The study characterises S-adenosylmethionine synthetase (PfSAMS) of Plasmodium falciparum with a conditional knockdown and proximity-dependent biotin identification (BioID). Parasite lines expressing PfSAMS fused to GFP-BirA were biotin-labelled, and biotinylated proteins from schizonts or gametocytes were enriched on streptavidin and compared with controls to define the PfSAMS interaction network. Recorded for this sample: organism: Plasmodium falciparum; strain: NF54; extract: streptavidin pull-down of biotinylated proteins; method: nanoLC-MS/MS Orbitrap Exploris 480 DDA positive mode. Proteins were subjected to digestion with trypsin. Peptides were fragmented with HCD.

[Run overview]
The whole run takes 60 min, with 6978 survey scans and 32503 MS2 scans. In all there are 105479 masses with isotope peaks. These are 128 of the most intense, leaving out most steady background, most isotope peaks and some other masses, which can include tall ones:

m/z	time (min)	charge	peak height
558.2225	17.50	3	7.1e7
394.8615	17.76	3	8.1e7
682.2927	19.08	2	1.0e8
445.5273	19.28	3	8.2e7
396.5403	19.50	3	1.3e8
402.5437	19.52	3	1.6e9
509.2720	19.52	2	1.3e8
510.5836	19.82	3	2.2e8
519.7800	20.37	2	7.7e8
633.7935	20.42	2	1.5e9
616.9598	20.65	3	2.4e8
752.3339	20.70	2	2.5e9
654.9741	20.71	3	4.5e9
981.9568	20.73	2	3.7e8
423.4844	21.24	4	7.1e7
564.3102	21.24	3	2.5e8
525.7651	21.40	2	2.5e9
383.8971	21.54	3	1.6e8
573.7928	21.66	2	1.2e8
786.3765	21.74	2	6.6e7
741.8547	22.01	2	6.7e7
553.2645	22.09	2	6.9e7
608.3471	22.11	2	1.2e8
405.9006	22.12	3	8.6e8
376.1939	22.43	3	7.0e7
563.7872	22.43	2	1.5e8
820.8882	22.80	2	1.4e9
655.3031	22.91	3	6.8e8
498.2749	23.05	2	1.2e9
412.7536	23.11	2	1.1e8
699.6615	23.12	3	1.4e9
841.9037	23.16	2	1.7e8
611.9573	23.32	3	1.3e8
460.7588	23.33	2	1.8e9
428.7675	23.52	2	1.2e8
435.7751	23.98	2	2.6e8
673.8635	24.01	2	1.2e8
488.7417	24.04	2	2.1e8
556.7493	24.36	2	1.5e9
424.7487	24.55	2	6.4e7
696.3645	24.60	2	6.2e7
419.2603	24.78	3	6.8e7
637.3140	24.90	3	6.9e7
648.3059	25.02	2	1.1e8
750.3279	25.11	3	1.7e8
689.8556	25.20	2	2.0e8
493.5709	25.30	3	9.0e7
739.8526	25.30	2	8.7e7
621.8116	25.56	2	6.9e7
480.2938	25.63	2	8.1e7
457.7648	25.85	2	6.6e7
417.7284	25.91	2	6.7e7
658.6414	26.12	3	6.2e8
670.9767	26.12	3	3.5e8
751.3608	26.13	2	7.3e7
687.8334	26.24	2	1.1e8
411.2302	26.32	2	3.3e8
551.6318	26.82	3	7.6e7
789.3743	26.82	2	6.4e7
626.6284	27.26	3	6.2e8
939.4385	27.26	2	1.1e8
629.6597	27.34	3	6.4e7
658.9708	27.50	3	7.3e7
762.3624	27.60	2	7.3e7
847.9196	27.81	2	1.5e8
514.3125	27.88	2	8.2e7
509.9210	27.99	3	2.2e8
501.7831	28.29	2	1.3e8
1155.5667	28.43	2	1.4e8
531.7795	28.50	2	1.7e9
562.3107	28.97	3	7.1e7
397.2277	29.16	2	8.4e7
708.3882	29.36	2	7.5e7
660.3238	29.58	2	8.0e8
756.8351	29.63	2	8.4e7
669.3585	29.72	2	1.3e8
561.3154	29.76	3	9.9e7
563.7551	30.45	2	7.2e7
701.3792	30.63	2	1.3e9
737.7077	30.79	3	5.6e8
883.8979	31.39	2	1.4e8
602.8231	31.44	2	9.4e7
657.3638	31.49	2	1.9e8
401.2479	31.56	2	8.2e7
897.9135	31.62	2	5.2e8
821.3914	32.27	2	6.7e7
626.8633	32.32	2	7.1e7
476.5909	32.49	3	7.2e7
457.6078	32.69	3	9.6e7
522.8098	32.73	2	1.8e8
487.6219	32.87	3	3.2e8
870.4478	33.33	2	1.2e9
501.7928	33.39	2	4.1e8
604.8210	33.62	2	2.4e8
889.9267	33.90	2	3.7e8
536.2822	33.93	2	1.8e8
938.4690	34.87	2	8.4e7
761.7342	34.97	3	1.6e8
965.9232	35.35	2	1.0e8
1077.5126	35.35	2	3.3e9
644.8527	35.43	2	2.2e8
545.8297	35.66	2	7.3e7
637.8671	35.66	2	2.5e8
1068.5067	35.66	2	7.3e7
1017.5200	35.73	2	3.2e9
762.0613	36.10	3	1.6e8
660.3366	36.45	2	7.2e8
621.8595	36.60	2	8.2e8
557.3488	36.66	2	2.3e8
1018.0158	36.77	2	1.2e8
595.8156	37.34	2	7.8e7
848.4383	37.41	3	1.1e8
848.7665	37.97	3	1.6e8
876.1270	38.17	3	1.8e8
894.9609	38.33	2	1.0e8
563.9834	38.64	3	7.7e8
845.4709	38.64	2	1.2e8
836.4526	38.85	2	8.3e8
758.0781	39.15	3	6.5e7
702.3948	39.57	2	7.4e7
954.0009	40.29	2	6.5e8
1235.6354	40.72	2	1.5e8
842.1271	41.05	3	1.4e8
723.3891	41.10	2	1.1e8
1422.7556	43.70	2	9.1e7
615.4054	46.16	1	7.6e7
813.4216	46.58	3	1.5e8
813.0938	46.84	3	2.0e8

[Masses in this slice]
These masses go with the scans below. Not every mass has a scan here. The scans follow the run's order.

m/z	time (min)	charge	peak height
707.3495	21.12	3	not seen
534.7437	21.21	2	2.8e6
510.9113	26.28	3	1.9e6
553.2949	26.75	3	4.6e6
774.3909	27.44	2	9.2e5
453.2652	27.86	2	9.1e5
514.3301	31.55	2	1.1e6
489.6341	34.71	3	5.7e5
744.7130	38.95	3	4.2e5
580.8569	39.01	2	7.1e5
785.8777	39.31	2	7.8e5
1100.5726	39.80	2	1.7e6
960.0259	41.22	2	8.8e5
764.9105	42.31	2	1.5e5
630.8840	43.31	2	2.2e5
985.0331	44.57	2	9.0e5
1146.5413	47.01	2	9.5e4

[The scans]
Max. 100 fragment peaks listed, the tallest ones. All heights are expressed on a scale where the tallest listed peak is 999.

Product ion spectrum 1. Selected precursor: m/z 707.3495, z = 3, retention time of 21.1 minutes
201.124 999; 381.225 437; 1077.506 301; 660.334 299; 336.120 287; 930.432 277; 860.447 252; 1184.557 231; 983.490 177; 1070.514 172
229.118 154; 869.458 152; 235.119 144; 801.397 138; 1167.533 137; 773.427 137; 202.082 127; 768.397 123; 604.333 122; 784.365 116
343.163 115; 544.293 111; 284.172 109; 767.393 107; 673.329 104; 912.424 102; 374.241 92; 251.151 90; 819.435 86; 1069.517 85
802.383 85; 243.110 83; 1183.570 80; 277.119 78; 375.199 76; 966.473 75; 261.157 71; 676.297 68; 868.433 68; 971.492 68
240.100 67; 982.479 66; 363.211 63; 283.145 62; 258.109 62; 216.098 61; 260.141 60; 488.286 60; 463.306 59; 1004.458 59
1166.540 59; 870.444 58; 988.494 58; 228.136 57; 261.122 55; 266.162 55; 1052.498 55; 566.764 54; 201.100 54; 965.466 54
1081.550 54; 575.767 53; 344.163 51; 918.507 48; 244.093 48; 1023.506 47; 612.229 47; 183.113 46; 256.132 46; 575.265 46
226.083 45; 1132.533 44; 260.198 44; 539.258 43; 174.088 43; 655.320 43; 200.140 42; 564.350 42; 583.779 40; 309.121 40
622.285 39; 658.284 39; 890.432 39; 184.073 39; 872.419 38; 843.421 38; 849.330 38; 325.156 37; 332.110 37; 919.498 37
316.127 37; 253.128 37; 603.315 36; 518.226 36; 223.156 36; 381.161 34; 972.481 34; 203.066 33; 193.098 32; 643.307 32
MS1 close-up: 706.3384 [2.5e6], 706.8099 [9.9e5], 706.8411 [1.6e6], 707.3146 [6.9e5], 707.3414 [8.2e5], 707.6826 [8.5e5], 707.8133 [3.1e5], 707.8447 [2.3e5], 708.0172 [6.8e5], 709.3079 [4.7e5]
Best candidate: MKEEGTLTNQQSLGDINNK, 0.99
Ion assignments:
y2 +NK 261.157
y3 +N 375.199
y4 +I 488.286
y5 +D 603.315
y6 +G 660.334
y7 +L 773.427
y8 +S 860.447
y9 +Q 988.494
b2 +MK 260.141
b4 +EE 518.226
b6 +GT 676.297
b8 +LT 890.432
b9 +N 1004.458
b10 +Q 1132.533
b10++ 566.764
b17++ 930.432
y6-NH3 643.307
y8-NH3 843.421
y9-NH3 971.492
b6-H2O 658.284
b8-H2O 872.419
b11-NH3++ 622.285
Further peaks fit a co-eluting peptide: DINSNTYTENIK (2+, m/z 706.34): b2 229.118, y2 260.198, b3 343.163, y3 374.241, y5 604.333, y6 767.393, y8 982.479, y9 1069.517

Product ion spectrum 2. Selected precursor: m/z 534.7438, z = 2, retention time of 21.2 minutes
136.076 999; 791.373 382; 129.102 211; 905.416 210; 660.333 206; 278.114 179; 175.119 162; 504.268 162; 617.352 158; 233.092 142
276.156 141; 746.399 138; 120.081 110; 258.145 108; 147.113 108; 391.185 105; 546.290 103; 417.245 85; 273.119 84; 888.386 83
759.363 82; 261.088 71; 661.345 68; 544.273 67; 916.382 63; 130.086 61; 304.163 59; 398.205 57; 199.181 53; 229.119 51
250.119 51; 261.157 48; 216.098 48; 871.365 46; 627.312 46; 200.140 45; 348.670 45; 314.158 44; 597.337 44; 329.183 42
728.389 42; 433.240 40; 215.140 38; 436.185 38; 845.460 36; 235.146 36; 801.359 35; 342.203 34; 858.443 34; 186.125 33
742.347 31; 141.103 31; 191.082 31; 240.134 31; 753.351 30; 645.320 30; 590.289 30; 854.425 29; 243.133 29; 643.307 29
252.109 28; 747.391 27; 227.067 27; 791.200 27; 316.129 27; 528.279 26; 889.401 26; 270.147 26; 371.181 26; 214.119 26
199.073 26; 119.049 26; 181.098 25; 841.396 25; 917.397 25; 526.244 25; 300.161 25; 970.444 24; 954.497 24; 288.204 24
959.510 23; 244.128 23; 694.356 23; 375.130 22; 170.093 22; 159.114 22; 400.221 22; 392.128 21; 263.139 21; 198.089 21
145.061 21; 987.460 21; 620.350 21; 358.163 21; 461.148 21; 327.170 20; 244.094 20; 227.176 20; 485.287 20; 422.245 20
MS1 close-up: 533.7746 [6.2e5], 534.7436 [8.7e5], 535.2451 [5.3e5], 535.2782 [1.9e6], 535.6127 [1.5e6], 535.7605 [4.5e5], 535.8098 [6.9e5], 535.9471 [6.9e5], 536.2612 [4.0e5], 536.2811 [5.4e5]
Best candidate: YNMNELER, 0.99
Ion assignments:
y1 +R 175.119
y2 +E 304.163
y3 +L 417.245
y4 +E 546.290
y5 +N 660.333
y6 +M 791.373
y7 +N 905.416
b2 +YN 278.114
y3-NH3 400.221
y4-H2O 528.279
y5-NH3 643.307
y7-NH3 888.386
b2-NH3 261.088
b3-NH3 392.128
a2 250.119
EL-CO internal 215.140
NE-CO internal 216.098
EL internal 243.133
NE internal 244.094
imm(Y) 136.076
Further peaks fit a co-eluting peptide: KAESQTNVEILDEK (3+, m/z 535.28): y1 147.113, b2 200.140, y2 276.156, b3 329.183, y3 391.185, y4 504.268, b5 544.273, y5 617.352, b6 645.320, y6 746.399, b7 759.363, y7 845.460, y8 959.510

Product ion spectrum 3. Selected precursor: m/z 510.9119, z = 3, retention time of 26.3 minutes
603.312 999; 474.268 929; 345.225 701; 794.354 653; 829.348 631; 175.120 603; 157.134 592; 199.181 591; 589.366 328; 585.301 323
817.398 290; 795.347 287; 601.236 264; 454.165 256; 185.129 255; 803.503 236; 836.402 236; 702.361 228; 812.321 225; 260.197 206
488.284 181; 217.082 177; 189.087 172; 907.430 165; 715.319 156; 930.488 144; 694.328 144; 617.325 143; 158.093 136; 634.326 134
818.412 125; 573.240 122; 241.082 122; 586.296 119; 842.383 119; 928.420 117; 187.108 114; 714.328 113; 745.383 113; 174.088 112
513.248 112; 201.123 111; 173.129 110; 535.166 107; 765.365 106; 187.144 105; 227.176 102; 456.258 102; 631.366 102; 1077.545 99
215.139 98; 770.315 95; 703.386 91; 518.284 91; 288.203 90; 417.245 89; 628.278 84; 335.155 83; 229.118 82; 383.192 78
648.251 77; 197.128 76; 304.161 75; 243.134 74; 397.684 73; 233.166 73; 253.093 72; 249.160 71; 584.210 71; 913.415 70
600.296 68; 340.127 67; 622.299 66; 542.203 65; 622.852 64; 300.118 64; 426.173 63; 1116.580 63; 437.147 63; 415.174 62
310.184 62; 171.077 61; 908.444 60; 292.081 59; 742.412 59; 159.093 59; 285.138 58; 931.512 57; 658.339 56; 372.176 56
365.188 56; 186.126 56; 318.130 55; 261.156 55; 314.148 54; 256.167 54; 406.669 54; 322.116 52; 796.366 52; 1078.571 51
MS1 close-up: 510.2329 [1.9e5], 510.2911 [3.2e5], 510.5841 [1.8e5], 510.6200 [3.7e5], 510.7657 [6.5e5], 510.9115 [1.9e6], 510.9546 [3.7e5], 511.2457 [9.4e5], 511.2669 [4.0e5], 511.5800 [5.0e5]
Best candidate: NSDHFIDVEEGIR, 0.99
Ion assignments:
y1 +R 175.120
y2 +I 288.203
y3 +G 345.225
y4 +E 474.268
y5 +E 603.312
y7 +DV 817.398
y8 +I 930.488
y9 +F 1077.545
b4 454.165
b5 +F 601.236
b6 +I 714.328
b7 +D 829.348
b7++ 415.174
b8 +V 928.420
y1-NH3 158.093
y4-H2O 456.258
y5-H2O 585.301
b4-NH3 437.147
b5-NH3 584.210
b7-NH3 812.321
b7-NH3++ 406.669
a2 174.088
a4 426.173
a5 573.240
SDH-H2O internal 322.116
SDH internal 340.127
DHFI internal 513.248

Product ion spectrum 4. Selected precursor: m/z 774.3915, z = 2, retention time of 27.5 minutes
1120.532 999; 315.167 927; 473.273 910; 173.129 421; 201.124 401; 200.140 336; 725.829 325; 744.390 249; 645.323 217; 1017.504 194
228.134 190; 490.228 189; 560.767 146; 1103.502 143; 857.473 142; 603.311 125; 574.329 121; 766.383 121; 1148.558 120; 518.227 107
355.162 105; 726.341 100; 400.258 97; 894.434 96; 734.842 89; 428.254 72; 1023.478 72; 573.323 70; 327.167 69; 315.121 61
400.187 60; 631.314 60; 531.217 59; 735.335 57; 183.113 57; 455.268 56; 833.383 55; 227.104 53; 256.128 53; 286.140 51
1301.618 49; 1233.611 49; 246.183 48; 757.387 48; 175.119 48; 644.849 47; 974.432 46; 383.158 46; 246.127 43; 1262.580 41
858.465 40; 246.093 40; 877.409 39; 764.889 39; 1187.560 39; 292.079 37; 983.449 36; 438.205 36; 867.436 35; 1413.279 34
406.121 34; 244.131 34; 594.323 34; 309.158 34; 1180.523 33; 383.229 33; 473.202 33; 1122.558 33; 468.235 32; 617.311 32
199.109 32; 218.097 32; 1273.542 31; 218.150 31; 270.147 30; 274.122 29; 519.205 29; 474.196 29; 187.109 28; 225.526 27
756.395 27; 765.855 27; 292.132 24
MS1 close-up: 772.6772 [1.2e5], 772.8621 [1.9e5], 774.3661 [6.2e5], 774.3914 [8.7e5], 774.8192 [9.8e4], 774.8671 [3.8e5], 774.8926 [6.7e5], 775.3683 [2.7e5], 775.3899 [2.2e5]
Best candidate: SINIPEQYINNDK, 0.99
Ion assignments:
y4 490.228
y5 +I 603.311
y6 +Y 766.383
y7 +Q 894.434
y8 +E 1023.478
y9 +P 1120.532
y9++ 560.767
y10 +I 1233.611
y10++ 617.311
b2 +SI 201.124
b3 +N 315.167
b4 +I 428.254
y2-H2O 244.131
y4-NH3 473.202
y7-NH3 877.409
y9-NH3 1103.502
b2-H2O 183.113
a2 173.129
a4 400.258
PE-CO internal 199.109
IN-CO internal 200.140
PE internal 227.104
IN internal 228.134
QY internal 292.132
PEQ internal 355.162
PEQY internal 518.227
PEQYI internal 631.314

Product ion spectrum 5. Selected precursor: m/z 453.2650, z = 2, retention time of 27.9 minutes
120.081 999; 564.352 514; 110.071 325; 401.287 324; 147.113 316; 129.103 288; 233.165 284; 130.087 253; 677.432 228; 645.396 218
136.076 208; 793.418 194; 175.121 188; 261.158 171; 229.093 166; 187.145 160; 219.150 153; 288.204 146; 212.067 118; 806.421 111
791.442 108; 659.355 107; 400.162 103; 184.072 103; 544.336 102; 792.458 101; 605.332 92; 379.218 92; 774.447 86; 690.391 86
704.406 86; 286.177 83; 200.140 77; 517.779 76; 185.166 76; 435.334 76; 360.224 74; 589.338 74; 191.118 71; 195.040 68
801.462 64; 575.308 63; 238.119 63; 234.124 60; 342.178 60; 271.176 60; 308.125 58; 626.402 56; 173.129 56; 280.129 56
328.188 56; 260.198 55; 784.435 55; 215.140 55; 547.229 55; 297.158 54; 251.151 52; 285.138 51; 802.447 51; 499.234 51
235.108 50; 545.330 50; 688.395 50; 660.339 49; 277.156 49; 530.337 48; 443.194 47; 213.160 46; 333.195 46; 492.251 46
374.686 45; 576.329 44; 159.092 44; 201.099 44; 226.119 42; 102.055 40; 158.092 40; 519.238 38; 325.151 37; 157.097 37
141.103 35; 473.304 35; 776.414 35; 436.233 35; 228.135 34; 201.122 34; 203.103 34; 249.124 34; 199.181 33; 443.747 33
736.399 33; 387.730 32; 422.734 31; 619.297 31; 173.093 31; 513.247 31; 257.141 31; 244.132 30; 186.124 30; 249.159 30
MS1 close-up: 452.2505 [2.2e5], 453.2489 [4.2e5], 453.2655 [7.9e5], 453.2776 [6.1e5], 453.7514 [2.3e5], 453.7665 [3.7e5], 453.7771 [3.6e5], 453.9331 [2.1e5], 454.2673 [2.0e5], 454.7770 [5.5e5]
Best candidate: NNLYLLR, 0.50; or NNLYILR, 0.50
The I/L forms fit the peaks equally well.
Ion assignments for the leading candidate:
y1 +R 175.121
y2 +L 288.204
y3 +L 401.287
y4 +Y 564.352
y5 +L 677.432
b2 +NN 229.093
b3 +L 342.178
y1-NH3 158.092
y2-NH3 271.176
y6-NH3 774.447
y6-NH3++ 387.730
b2-NH3 212.067
b3-NH3 325.151
a2 201.099
imm(Y) 136.076

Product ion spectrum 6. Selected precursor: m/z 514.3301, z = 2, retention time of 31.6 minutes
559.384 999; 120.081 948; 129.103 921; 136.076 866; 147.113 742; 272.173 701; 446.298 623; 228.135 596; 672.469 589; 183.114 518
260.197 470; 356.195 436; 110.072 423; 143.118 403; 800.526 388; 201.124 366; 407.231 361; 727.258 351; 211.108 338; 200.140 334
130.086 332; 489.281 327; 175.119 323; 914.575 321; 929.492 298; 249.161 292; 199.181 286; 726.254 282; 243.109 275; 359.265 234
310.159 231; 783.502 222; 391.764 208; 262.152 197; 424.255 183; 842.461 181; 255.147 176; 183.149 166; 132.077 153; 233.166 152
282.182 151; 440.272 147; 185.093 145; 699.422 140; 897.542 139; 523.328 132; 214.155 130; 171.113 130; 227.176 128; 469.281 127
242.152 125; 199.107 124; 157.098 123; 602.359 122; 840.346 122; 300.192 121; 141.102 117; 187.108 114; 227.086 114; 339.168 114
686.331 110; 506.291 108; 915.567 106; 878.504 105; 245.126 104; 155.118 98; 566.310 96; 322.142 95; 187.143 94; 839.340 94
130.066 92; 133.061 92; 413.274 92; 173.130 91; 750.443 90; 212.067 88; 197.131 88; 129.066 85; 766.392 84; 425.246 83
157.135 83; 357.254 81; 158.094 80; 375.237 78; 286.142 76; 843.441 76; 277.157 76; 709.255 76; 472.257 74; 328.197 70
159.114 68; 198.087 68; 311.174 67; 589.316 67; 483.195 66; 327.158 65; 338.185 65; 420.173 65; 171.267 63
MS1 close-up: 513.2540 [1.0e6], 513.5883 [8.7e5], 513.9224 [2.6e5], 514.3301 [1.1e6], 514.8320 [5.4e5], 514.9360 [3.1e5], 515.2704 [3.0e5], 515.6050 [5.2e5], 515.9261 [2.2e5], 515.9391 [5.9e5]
Best candidate: LNQIISVLK, 0.99
Ion assignments:
y1 +K 147.113
y2 +L 260.197
y3 +V 359.265
y4 +S 446.298
y5 +I 559.384
y6 +I 672.469
y7 +Q 800.526
y8 +N 914.575
b2 +LN 228.135
b3 +Q 356.195
b4 +I 469.281
y1-H2O 129.103
y1-NH3 130.086
y7-NH3 783.502
y7-H2O++ 391.764
y8-NH3 897.542
b2-NH3 211.108
b3-H2O 338.185
b3-NH3 339.168
b7-H2O 750.443
a2 200.140
a3 328.197
ISV-H2O internal 282.182
ISV internal 300.192
IISV internal 413.274

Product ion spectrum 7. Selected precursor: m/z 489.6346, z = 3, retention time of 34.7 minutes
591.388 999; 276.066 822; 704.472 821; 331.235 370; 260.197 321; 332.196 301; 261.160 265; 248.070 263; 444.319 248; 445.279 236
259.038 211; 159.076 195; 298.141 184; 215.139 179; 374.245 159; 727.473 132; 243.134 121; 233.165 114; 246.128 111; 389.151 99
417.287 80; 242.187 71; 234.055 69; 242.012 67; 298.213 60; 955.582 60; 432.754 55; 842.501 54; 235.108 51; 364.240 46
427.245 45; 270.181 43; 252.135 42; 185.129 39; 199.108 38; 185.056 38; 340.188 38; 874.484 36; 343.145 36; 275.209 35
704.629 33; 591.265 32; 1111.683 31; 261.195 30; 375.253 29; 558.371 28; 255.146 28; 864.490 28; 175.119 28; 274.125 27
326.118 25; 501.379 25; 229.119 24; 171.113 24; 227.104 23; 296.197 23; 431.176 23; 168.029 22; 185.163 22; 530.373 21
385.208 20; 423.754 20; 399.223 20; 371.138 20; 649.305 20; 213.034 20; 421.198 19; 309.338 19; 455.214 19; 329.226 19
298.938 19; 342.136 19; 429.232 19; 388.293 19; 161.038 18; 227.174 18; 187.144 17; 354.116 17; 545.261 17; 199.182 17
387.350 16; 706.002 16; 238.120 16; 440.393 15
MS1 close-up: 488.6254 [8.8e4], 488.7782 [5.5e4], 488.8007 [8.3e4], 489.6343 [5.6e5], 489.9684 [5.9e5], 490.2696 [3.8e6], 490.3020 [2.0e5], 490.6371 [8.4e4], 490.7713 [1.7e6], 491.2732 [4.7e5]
Best candidate: LELGVLDPEIIKK, 0.90
Ion assignments:
y2 +KK 275.209
y3 +I 388.293
y4 +I 501.379
y6 +PE 727.473
y6++ 364.240
y7 +D 842.501
y8 +L 955.582
y10 +GV 1111.683
b2 +LE 243.134
a2 215.139
Further peaks fit a co-eluting peptide: DC[+57.0215]IFLALK (2+, m/z 490.27): y2 260.197, b2 276.066, y3 331.235, b3 389.151, y4 444.319, y5 591.388, b5 649.305, y6 704.472

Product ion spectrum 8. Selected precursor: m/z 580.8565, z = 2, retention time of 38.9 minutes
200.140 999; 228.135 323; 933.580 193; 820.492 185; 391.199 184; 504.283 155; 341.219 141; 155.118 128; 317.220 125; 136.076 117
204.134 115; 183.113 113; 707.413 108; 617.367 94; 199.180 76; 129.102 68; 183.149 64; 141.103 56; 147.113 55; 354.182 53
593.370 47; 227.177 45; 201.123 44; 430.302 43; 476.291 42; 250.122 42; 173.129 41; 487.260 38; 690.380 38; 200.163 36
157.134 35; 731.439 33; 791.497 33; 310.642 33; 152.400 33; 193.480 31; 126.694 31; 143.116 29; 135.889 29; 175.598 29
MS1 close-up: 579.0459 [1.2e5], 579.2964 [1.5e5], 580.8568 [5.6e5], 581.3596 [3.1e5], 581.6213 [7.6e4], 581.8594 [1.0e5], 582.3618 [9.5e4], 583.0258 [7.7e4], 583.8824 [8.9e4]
Best candidate: NIILNYLIGK, 0.99
Ion assignments:
y1 +K 147.113
y2 +G 204.134
y3 +I 317.220
y4 +L 430.302
y5 +Y 593.370
y6 +N 707.413
y7 +L 820.492
y8 +I 933.580
b2 +NI 228.135
b3 +I 341.219
y1-H2O 129.102
y6-NH3 690.380
a2 200.140
II-CO internal 199.180
II internal 227.177
LNY internal 391.199
ILNY internal 504.283
imm(Y) 136.076

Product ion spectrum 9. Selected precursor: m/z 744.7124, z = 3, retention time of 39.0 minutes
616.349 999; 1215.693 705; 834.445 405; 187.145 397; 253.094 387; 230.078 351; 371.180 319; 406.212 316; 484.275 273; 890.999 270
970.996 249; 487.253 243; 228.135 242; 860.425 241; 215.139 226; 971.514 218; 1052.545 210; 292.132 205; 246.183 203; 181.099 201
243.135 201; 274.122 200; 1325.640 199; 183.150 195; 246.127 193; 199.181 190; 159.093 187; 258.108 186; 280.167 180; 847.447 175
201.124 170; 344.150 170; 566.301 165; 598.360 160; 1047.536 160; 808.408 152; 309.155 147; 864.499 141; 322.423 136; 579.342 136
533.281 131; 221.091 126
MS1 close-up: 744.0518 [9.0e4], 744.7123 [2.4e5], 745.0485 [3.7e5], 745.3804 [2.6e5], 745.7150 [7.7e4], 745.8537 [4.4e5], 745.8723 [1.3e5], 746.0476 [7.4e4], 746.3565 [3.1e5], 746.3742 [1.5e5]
Best candidate: AGYC[+57.0215]LVESHPEIFIPLC[+57.0215]VK, 0.90
Ion assignments:
y2 +VK 246.183
y3 +C[+57.0215] 406.212
y5 +PL 616.349
y10 1215.693
y14++ 834.445
y15++ +L 890.999
y16++ +C[+57.0215] 970.996
y17++ +Y 1052.545
b3 +AGY 292.132
b3-H2O 274.122
PLC[+57.0215] internal 371.180

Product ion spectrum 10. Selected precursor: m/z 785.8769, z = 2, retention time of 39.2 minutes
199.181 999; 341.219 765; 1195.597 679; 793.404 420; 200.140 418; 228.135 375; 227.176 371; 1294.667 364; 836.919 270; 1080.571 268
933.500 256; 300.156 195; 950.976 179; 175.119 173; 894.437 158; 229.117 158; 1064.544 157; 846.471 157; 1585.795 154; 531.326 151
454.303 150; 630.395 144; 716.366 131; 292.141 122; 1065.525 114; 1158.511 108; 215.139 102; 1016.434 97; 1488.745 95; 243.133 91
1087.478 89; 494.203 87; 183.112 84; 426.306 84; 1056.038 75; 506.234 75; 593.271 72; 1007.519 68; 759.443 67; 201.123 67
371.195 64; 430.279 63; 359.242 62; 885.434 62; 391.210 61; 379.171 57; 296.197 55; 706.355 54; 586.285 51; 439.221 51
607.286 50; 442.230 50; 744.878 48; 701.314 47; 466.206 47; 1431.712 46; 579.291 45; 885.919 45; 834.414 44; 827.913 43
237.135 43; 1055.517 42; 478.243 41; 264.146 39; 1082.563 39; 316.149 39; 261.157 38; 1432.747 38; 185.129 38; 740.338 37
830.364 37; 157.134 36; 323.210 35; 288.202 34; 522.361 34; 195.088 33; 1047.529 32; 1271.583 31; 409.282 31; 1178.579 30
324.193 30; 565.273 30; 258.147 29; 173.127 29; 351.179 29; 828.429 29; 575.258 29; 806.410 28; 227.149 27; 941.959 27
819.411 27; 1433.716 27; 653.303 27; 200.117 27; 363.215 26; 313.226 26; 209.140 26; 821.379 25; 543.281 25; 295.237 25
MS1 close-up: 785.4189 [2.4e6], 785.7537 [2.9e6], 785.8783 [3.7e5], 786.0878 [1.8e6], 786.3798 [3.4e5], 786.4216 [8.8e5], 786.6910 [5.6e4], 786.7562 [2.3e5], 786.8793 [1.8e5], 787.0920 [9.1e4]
Best candidate: IDALAAWEDFYEK, 0.90
Ion assignments:
y3 +YEK 439.221
y4 +F 586.285
y5 +D 701.314
y6 +E 830.364
y7 +W 1016.434
y8 +A 1087.478
y9 +A 1158.511
y10 +L 1271.583
b2 +ID 229.117
b3 +A 300.156
y2-H2O 258.147
a2 201.123

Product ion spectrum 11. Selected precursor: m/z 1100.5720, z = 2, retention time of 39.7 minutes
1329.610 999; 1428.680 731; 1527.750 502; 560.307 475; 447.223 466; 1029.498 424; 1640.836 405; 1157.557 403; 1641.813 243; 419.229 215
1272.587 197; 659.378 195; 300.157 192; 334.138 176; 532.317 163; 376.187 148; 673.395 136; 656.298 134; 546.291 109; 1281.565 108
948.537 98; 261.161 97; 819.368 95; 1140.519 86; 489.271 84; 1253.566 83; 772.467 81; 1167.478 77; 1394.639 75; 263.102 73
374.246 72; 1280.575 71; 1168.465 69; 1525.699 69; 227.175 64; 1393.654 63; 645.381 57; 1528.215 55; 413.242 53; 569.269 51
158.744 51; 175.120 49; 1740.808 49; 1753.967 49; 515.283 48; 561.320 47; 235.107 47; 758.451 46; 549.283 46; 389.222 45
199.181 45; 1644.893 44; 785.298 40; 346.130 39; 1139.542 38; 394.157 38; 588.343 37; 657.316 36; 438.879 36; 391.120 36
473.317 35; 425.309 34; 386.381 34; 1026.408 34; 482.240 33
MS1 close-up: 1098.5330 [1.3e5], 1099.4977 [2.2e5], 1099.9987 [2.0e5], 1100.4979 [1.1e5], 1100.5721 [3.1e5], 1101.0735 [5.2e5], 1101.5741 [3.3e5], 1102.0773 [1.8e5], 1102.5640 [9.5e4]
Best candidate: IADFIIVVGDQPIYSSGYSR, 0.50; or IADFLIVVGDQPIYSSGYSR, 0.50
The I/L forms fit the peaks equally well.
Ion assignments for the leading candidate:
y1 +R 175.120
y4 +GYS 482.240
y5 +S 569.269
y6 +S 656.298
y7 +Y 819.368
y9 +PI 1029.498
y10 +Q 1157.557
y11 +D 1272.587
y12 +G 1329.610
y13 +V 1428.680
y14 +V 1527.750
y15 +I 1640.836
b3 +IAD 300.157
b4 +F 447.223
b5 +I 560.307
b6 +I 673.395
b7 +V 772.467
y10-H2O 1139.542
a4 419.229
a5 532.317
II-CO internal 199.181
II internal 227.175
DF-CO internal 235.107
FI internal 261.161
DF internal 263.102
ADF internal 334.138
FII internal 374.246
DFI internal 376.187
FIIV internal 473.317
DFII internal 489.271

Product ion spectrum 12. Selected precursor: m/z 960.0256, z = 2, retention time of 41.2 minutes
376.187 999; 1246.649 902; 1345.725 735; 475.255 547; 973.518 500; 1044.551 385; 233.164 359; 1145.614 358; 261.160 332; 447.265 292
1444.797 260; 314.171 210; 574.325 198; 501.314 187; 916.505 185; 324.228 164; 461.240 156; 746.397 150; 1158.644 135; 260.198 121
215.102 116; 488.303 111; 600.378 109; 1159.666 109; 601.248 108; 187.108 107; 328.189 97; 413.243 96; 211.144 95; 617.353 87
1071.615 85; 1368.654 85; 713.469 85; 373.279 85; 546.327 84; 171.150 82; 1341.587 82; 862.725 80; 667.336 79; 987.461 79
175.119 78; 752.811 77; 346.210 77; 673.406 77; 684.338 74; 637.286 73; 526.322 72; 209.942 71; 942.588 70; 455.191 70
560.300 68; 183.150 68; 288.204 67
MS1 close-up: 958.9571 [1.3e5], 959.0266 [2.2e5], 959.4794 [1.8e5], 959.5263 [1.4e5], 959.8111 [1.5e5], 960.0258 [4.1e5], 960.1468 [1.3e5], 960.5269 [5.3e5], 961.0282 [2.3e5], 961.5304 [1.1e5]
Best candidate: FIDVVVTTAGGIEEDIIK, 0.99
Ion assignments:
y2 +IK 260.198
y3 +I 373.279
y4 +D 488.303
y5 +E 617.353
y6 +E 746.397
y8 +GI 916.505
y9 +G 973.518
y10 +A 1044.551
y11 +T 1145.614
y12 +T 1246.649
y13 +V 1345.725
y14 +V 1444.797
b2 +FI 261.160
b3 +D 376.187
b4 +V 475.255
b5 +V 574.325
a2 233.164
a4 447.265
a5 546.327
DV-CO internal 187.108
DV internal 215.102
DVV internal 314.171
IDV internal 328.189
DVVV internal 413.243
Further peaks fit a co-eluting peptide: TEHSIVGFDELGGDNFSEQTLVNVLR (3+, m/z 959.48): y1 175.119, y2 288.204, b4 455.191, y4 501.314, y6 713.469, y9 1071.615, y10 1158.644

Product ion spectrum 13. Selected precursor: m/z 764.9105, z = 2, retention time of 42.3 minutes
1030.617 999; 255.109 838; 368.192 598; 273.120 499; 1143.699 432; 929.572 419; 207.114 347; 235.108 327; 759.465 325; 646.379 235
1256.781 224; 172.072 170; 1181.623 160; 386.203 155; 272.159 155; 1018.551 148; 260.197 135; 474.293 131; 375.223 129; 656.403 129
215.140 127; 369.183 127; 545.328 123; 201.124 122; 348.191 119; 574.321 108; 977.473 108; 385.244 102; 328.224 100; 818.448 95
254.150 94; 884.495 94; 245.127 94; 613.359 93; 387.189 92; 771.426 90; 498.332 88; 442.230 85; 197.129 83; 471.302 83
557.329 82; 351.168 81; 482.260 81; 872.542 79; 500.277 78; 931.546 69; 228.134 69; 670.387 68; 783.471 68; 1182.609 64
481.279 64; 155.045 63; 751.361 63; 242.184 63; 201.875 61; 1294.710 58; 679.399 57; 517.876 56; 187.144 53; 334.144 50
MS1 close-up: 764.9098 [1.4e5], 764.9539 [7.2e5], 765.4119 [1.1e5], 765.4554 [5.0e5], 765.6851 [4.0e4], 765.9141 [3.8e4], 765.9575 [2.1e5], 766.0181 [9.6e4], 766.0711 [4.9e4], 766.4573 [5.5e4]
Best candidate: SFLYSLMIDNVVK, 0.99
Ion assignments:
y5 574.321
y7 +MI 818.448
y8 +L 931.546
y9 +S 1018.551
y10 +Y 1181.623
y11 +L 1294.710
b2 +SF 235.108
b3 +L 348.191
y3-NH3 328.224
y6-NH3 670.387
a2 207.114
Further peaks fit a co-eluting peptide: NGTLITGIITAVDIK (2+, m/z 764.95): b2 172.072, y2 260.197, b3 273.120, y3 375.223, b4 386.203, y4 474.293, y5 545.328, y6 646.379, y7 759.465, y8 872.542, y9 929.572, y10 1030.617, y11 1143.699, y12 1256.781

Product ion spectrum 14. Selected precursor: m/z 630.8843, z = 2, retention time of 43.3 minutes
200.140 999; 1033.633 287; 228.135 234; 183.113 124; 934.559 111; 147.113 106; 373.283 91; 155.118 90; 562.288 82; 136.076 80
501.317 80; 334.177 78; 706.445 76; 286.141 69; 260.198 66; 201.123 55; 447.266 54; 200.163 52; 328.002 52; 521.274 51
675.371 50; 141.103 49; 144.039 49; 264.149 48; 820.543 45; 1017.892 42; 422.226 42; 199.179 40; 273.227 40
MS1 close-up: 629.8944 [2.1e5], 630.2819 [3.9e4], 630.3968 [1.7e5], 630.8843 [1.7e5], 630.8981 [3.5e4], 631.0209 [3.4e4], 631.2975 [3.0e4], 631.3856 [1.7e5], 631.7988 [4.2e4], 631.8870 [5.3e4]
Best candidate: NIVDLGYILLK, 0.99
Ion assignments:
y1 +K 147.113
y2 +L 260.198
y3 +L 373.283
y8 934.559
y9 +V 1033.633
b2 +NI 228.135
a2 200.140
DLG internal 286.141
LGY internal 334.177
imm(Y) 136.076

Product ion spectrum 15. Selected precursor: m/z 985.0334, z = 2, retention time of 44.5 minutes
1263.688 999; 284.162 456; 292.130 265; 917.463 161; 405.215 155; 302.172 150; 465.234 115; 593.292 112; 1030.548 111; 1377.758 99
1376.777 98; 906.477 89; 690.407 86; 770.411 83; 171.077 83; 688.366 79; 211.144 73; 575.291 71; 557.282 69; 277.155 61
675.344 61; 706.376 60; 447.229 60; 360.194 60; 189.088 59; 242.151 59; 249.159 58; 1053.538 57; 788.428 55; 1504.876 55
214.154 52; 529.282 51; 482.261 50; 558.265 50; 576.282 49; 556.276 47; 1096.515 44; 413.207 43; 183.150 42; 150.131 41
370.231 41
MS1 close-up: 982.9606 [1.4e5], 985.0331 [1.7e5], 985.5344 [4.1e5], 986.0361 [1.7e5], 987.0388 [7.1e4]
Best candidate: STLYQIPLFSETLELSK, 0.99
Ion assignments:
y6 690.407
y8 +SE 906.477
y9 +F 1053.538
y11 +PL 1263.688
y12 +I 1376.777
b2 +ST 189.088
b3 +L 302.172
b4 +Y 465.234
b5 +Q 593.292
b6 +I 706.376
b2-H2O 171.077
b3-H2O 284.162
b4-H2O 447.229
b5-H2O 575.291
b6-H2O 688.366
IP-CO internal 183.150
IP internal 211.144
QI-CO internal 214.154
QI internal 242.151
LY-CO internal 249.159
LY internal 277.155
YQ internal 292.130
LYQ internal 405.215

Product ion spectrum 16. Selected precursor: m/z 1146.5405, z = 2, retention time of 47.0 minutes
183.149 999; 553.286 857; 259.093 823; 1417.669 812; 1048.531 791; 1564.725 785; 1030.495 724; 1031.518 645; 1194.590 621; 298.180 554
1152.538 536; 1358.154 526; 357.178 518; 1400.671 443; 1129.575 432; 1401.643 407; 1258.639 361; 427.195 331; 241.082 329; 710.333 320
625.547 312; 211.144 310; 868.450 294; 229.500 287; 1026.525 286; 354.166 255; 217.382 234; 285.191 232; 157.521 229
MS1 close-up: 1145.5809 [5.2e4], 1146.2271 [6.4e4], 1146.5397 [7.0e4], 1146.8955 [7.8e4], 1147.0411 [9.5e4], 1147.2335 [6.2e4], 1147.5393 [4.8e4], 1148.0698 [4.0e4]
Best candidate: EEIENLFC[+57.0215]NIYNSIC[+57.0215]FVK, 0.90
Ion assignments:
y4 553.286
y8 1030.495
y11 +C[+57.0215]NI 1417.669
y12 +F 1564.725
b2 +EE 259.093
b2-H2O 241.082
b3-H2O 354.166
b6-H2O 710.333
IEN internal 357.178

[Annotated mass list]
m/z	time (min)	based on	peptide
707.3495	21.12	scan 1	MKEEGTLTNQQSLGDINNK
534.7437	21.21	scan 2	YNMNELER
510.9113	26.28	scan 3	NSDHFIDVEEGIR
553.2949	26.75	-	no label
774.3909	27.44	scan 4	SINIPEQYINNDK
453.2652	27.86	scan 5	NNLYLLR (I or L uncertain)
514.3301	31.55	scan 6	LNQIISVLK
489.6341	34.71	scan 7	LELGVLDPEIIKK
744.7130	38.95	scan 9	AGYC[+57.0215]LVESHPEIFIPLC[+57.0215]VK
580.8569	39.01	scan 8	NIILNYLIGK
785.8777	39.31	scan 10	IDALAAWEDFYEK
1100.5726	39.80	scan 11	IADFIIVVGDQPIYSSGYSR (I or L uncertain)
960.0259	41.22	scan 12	FIDVVVTTAGGIEEDIIK
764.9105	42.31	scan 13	SFLYSLMIDNVVK
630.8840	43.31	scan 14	NIVDLGYILLK
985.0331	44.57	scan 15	STLYQIPLFSETLELSK
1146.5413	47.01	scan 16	EEIENLFC[+57.0215]NIYNSIC[+57.0215]FVK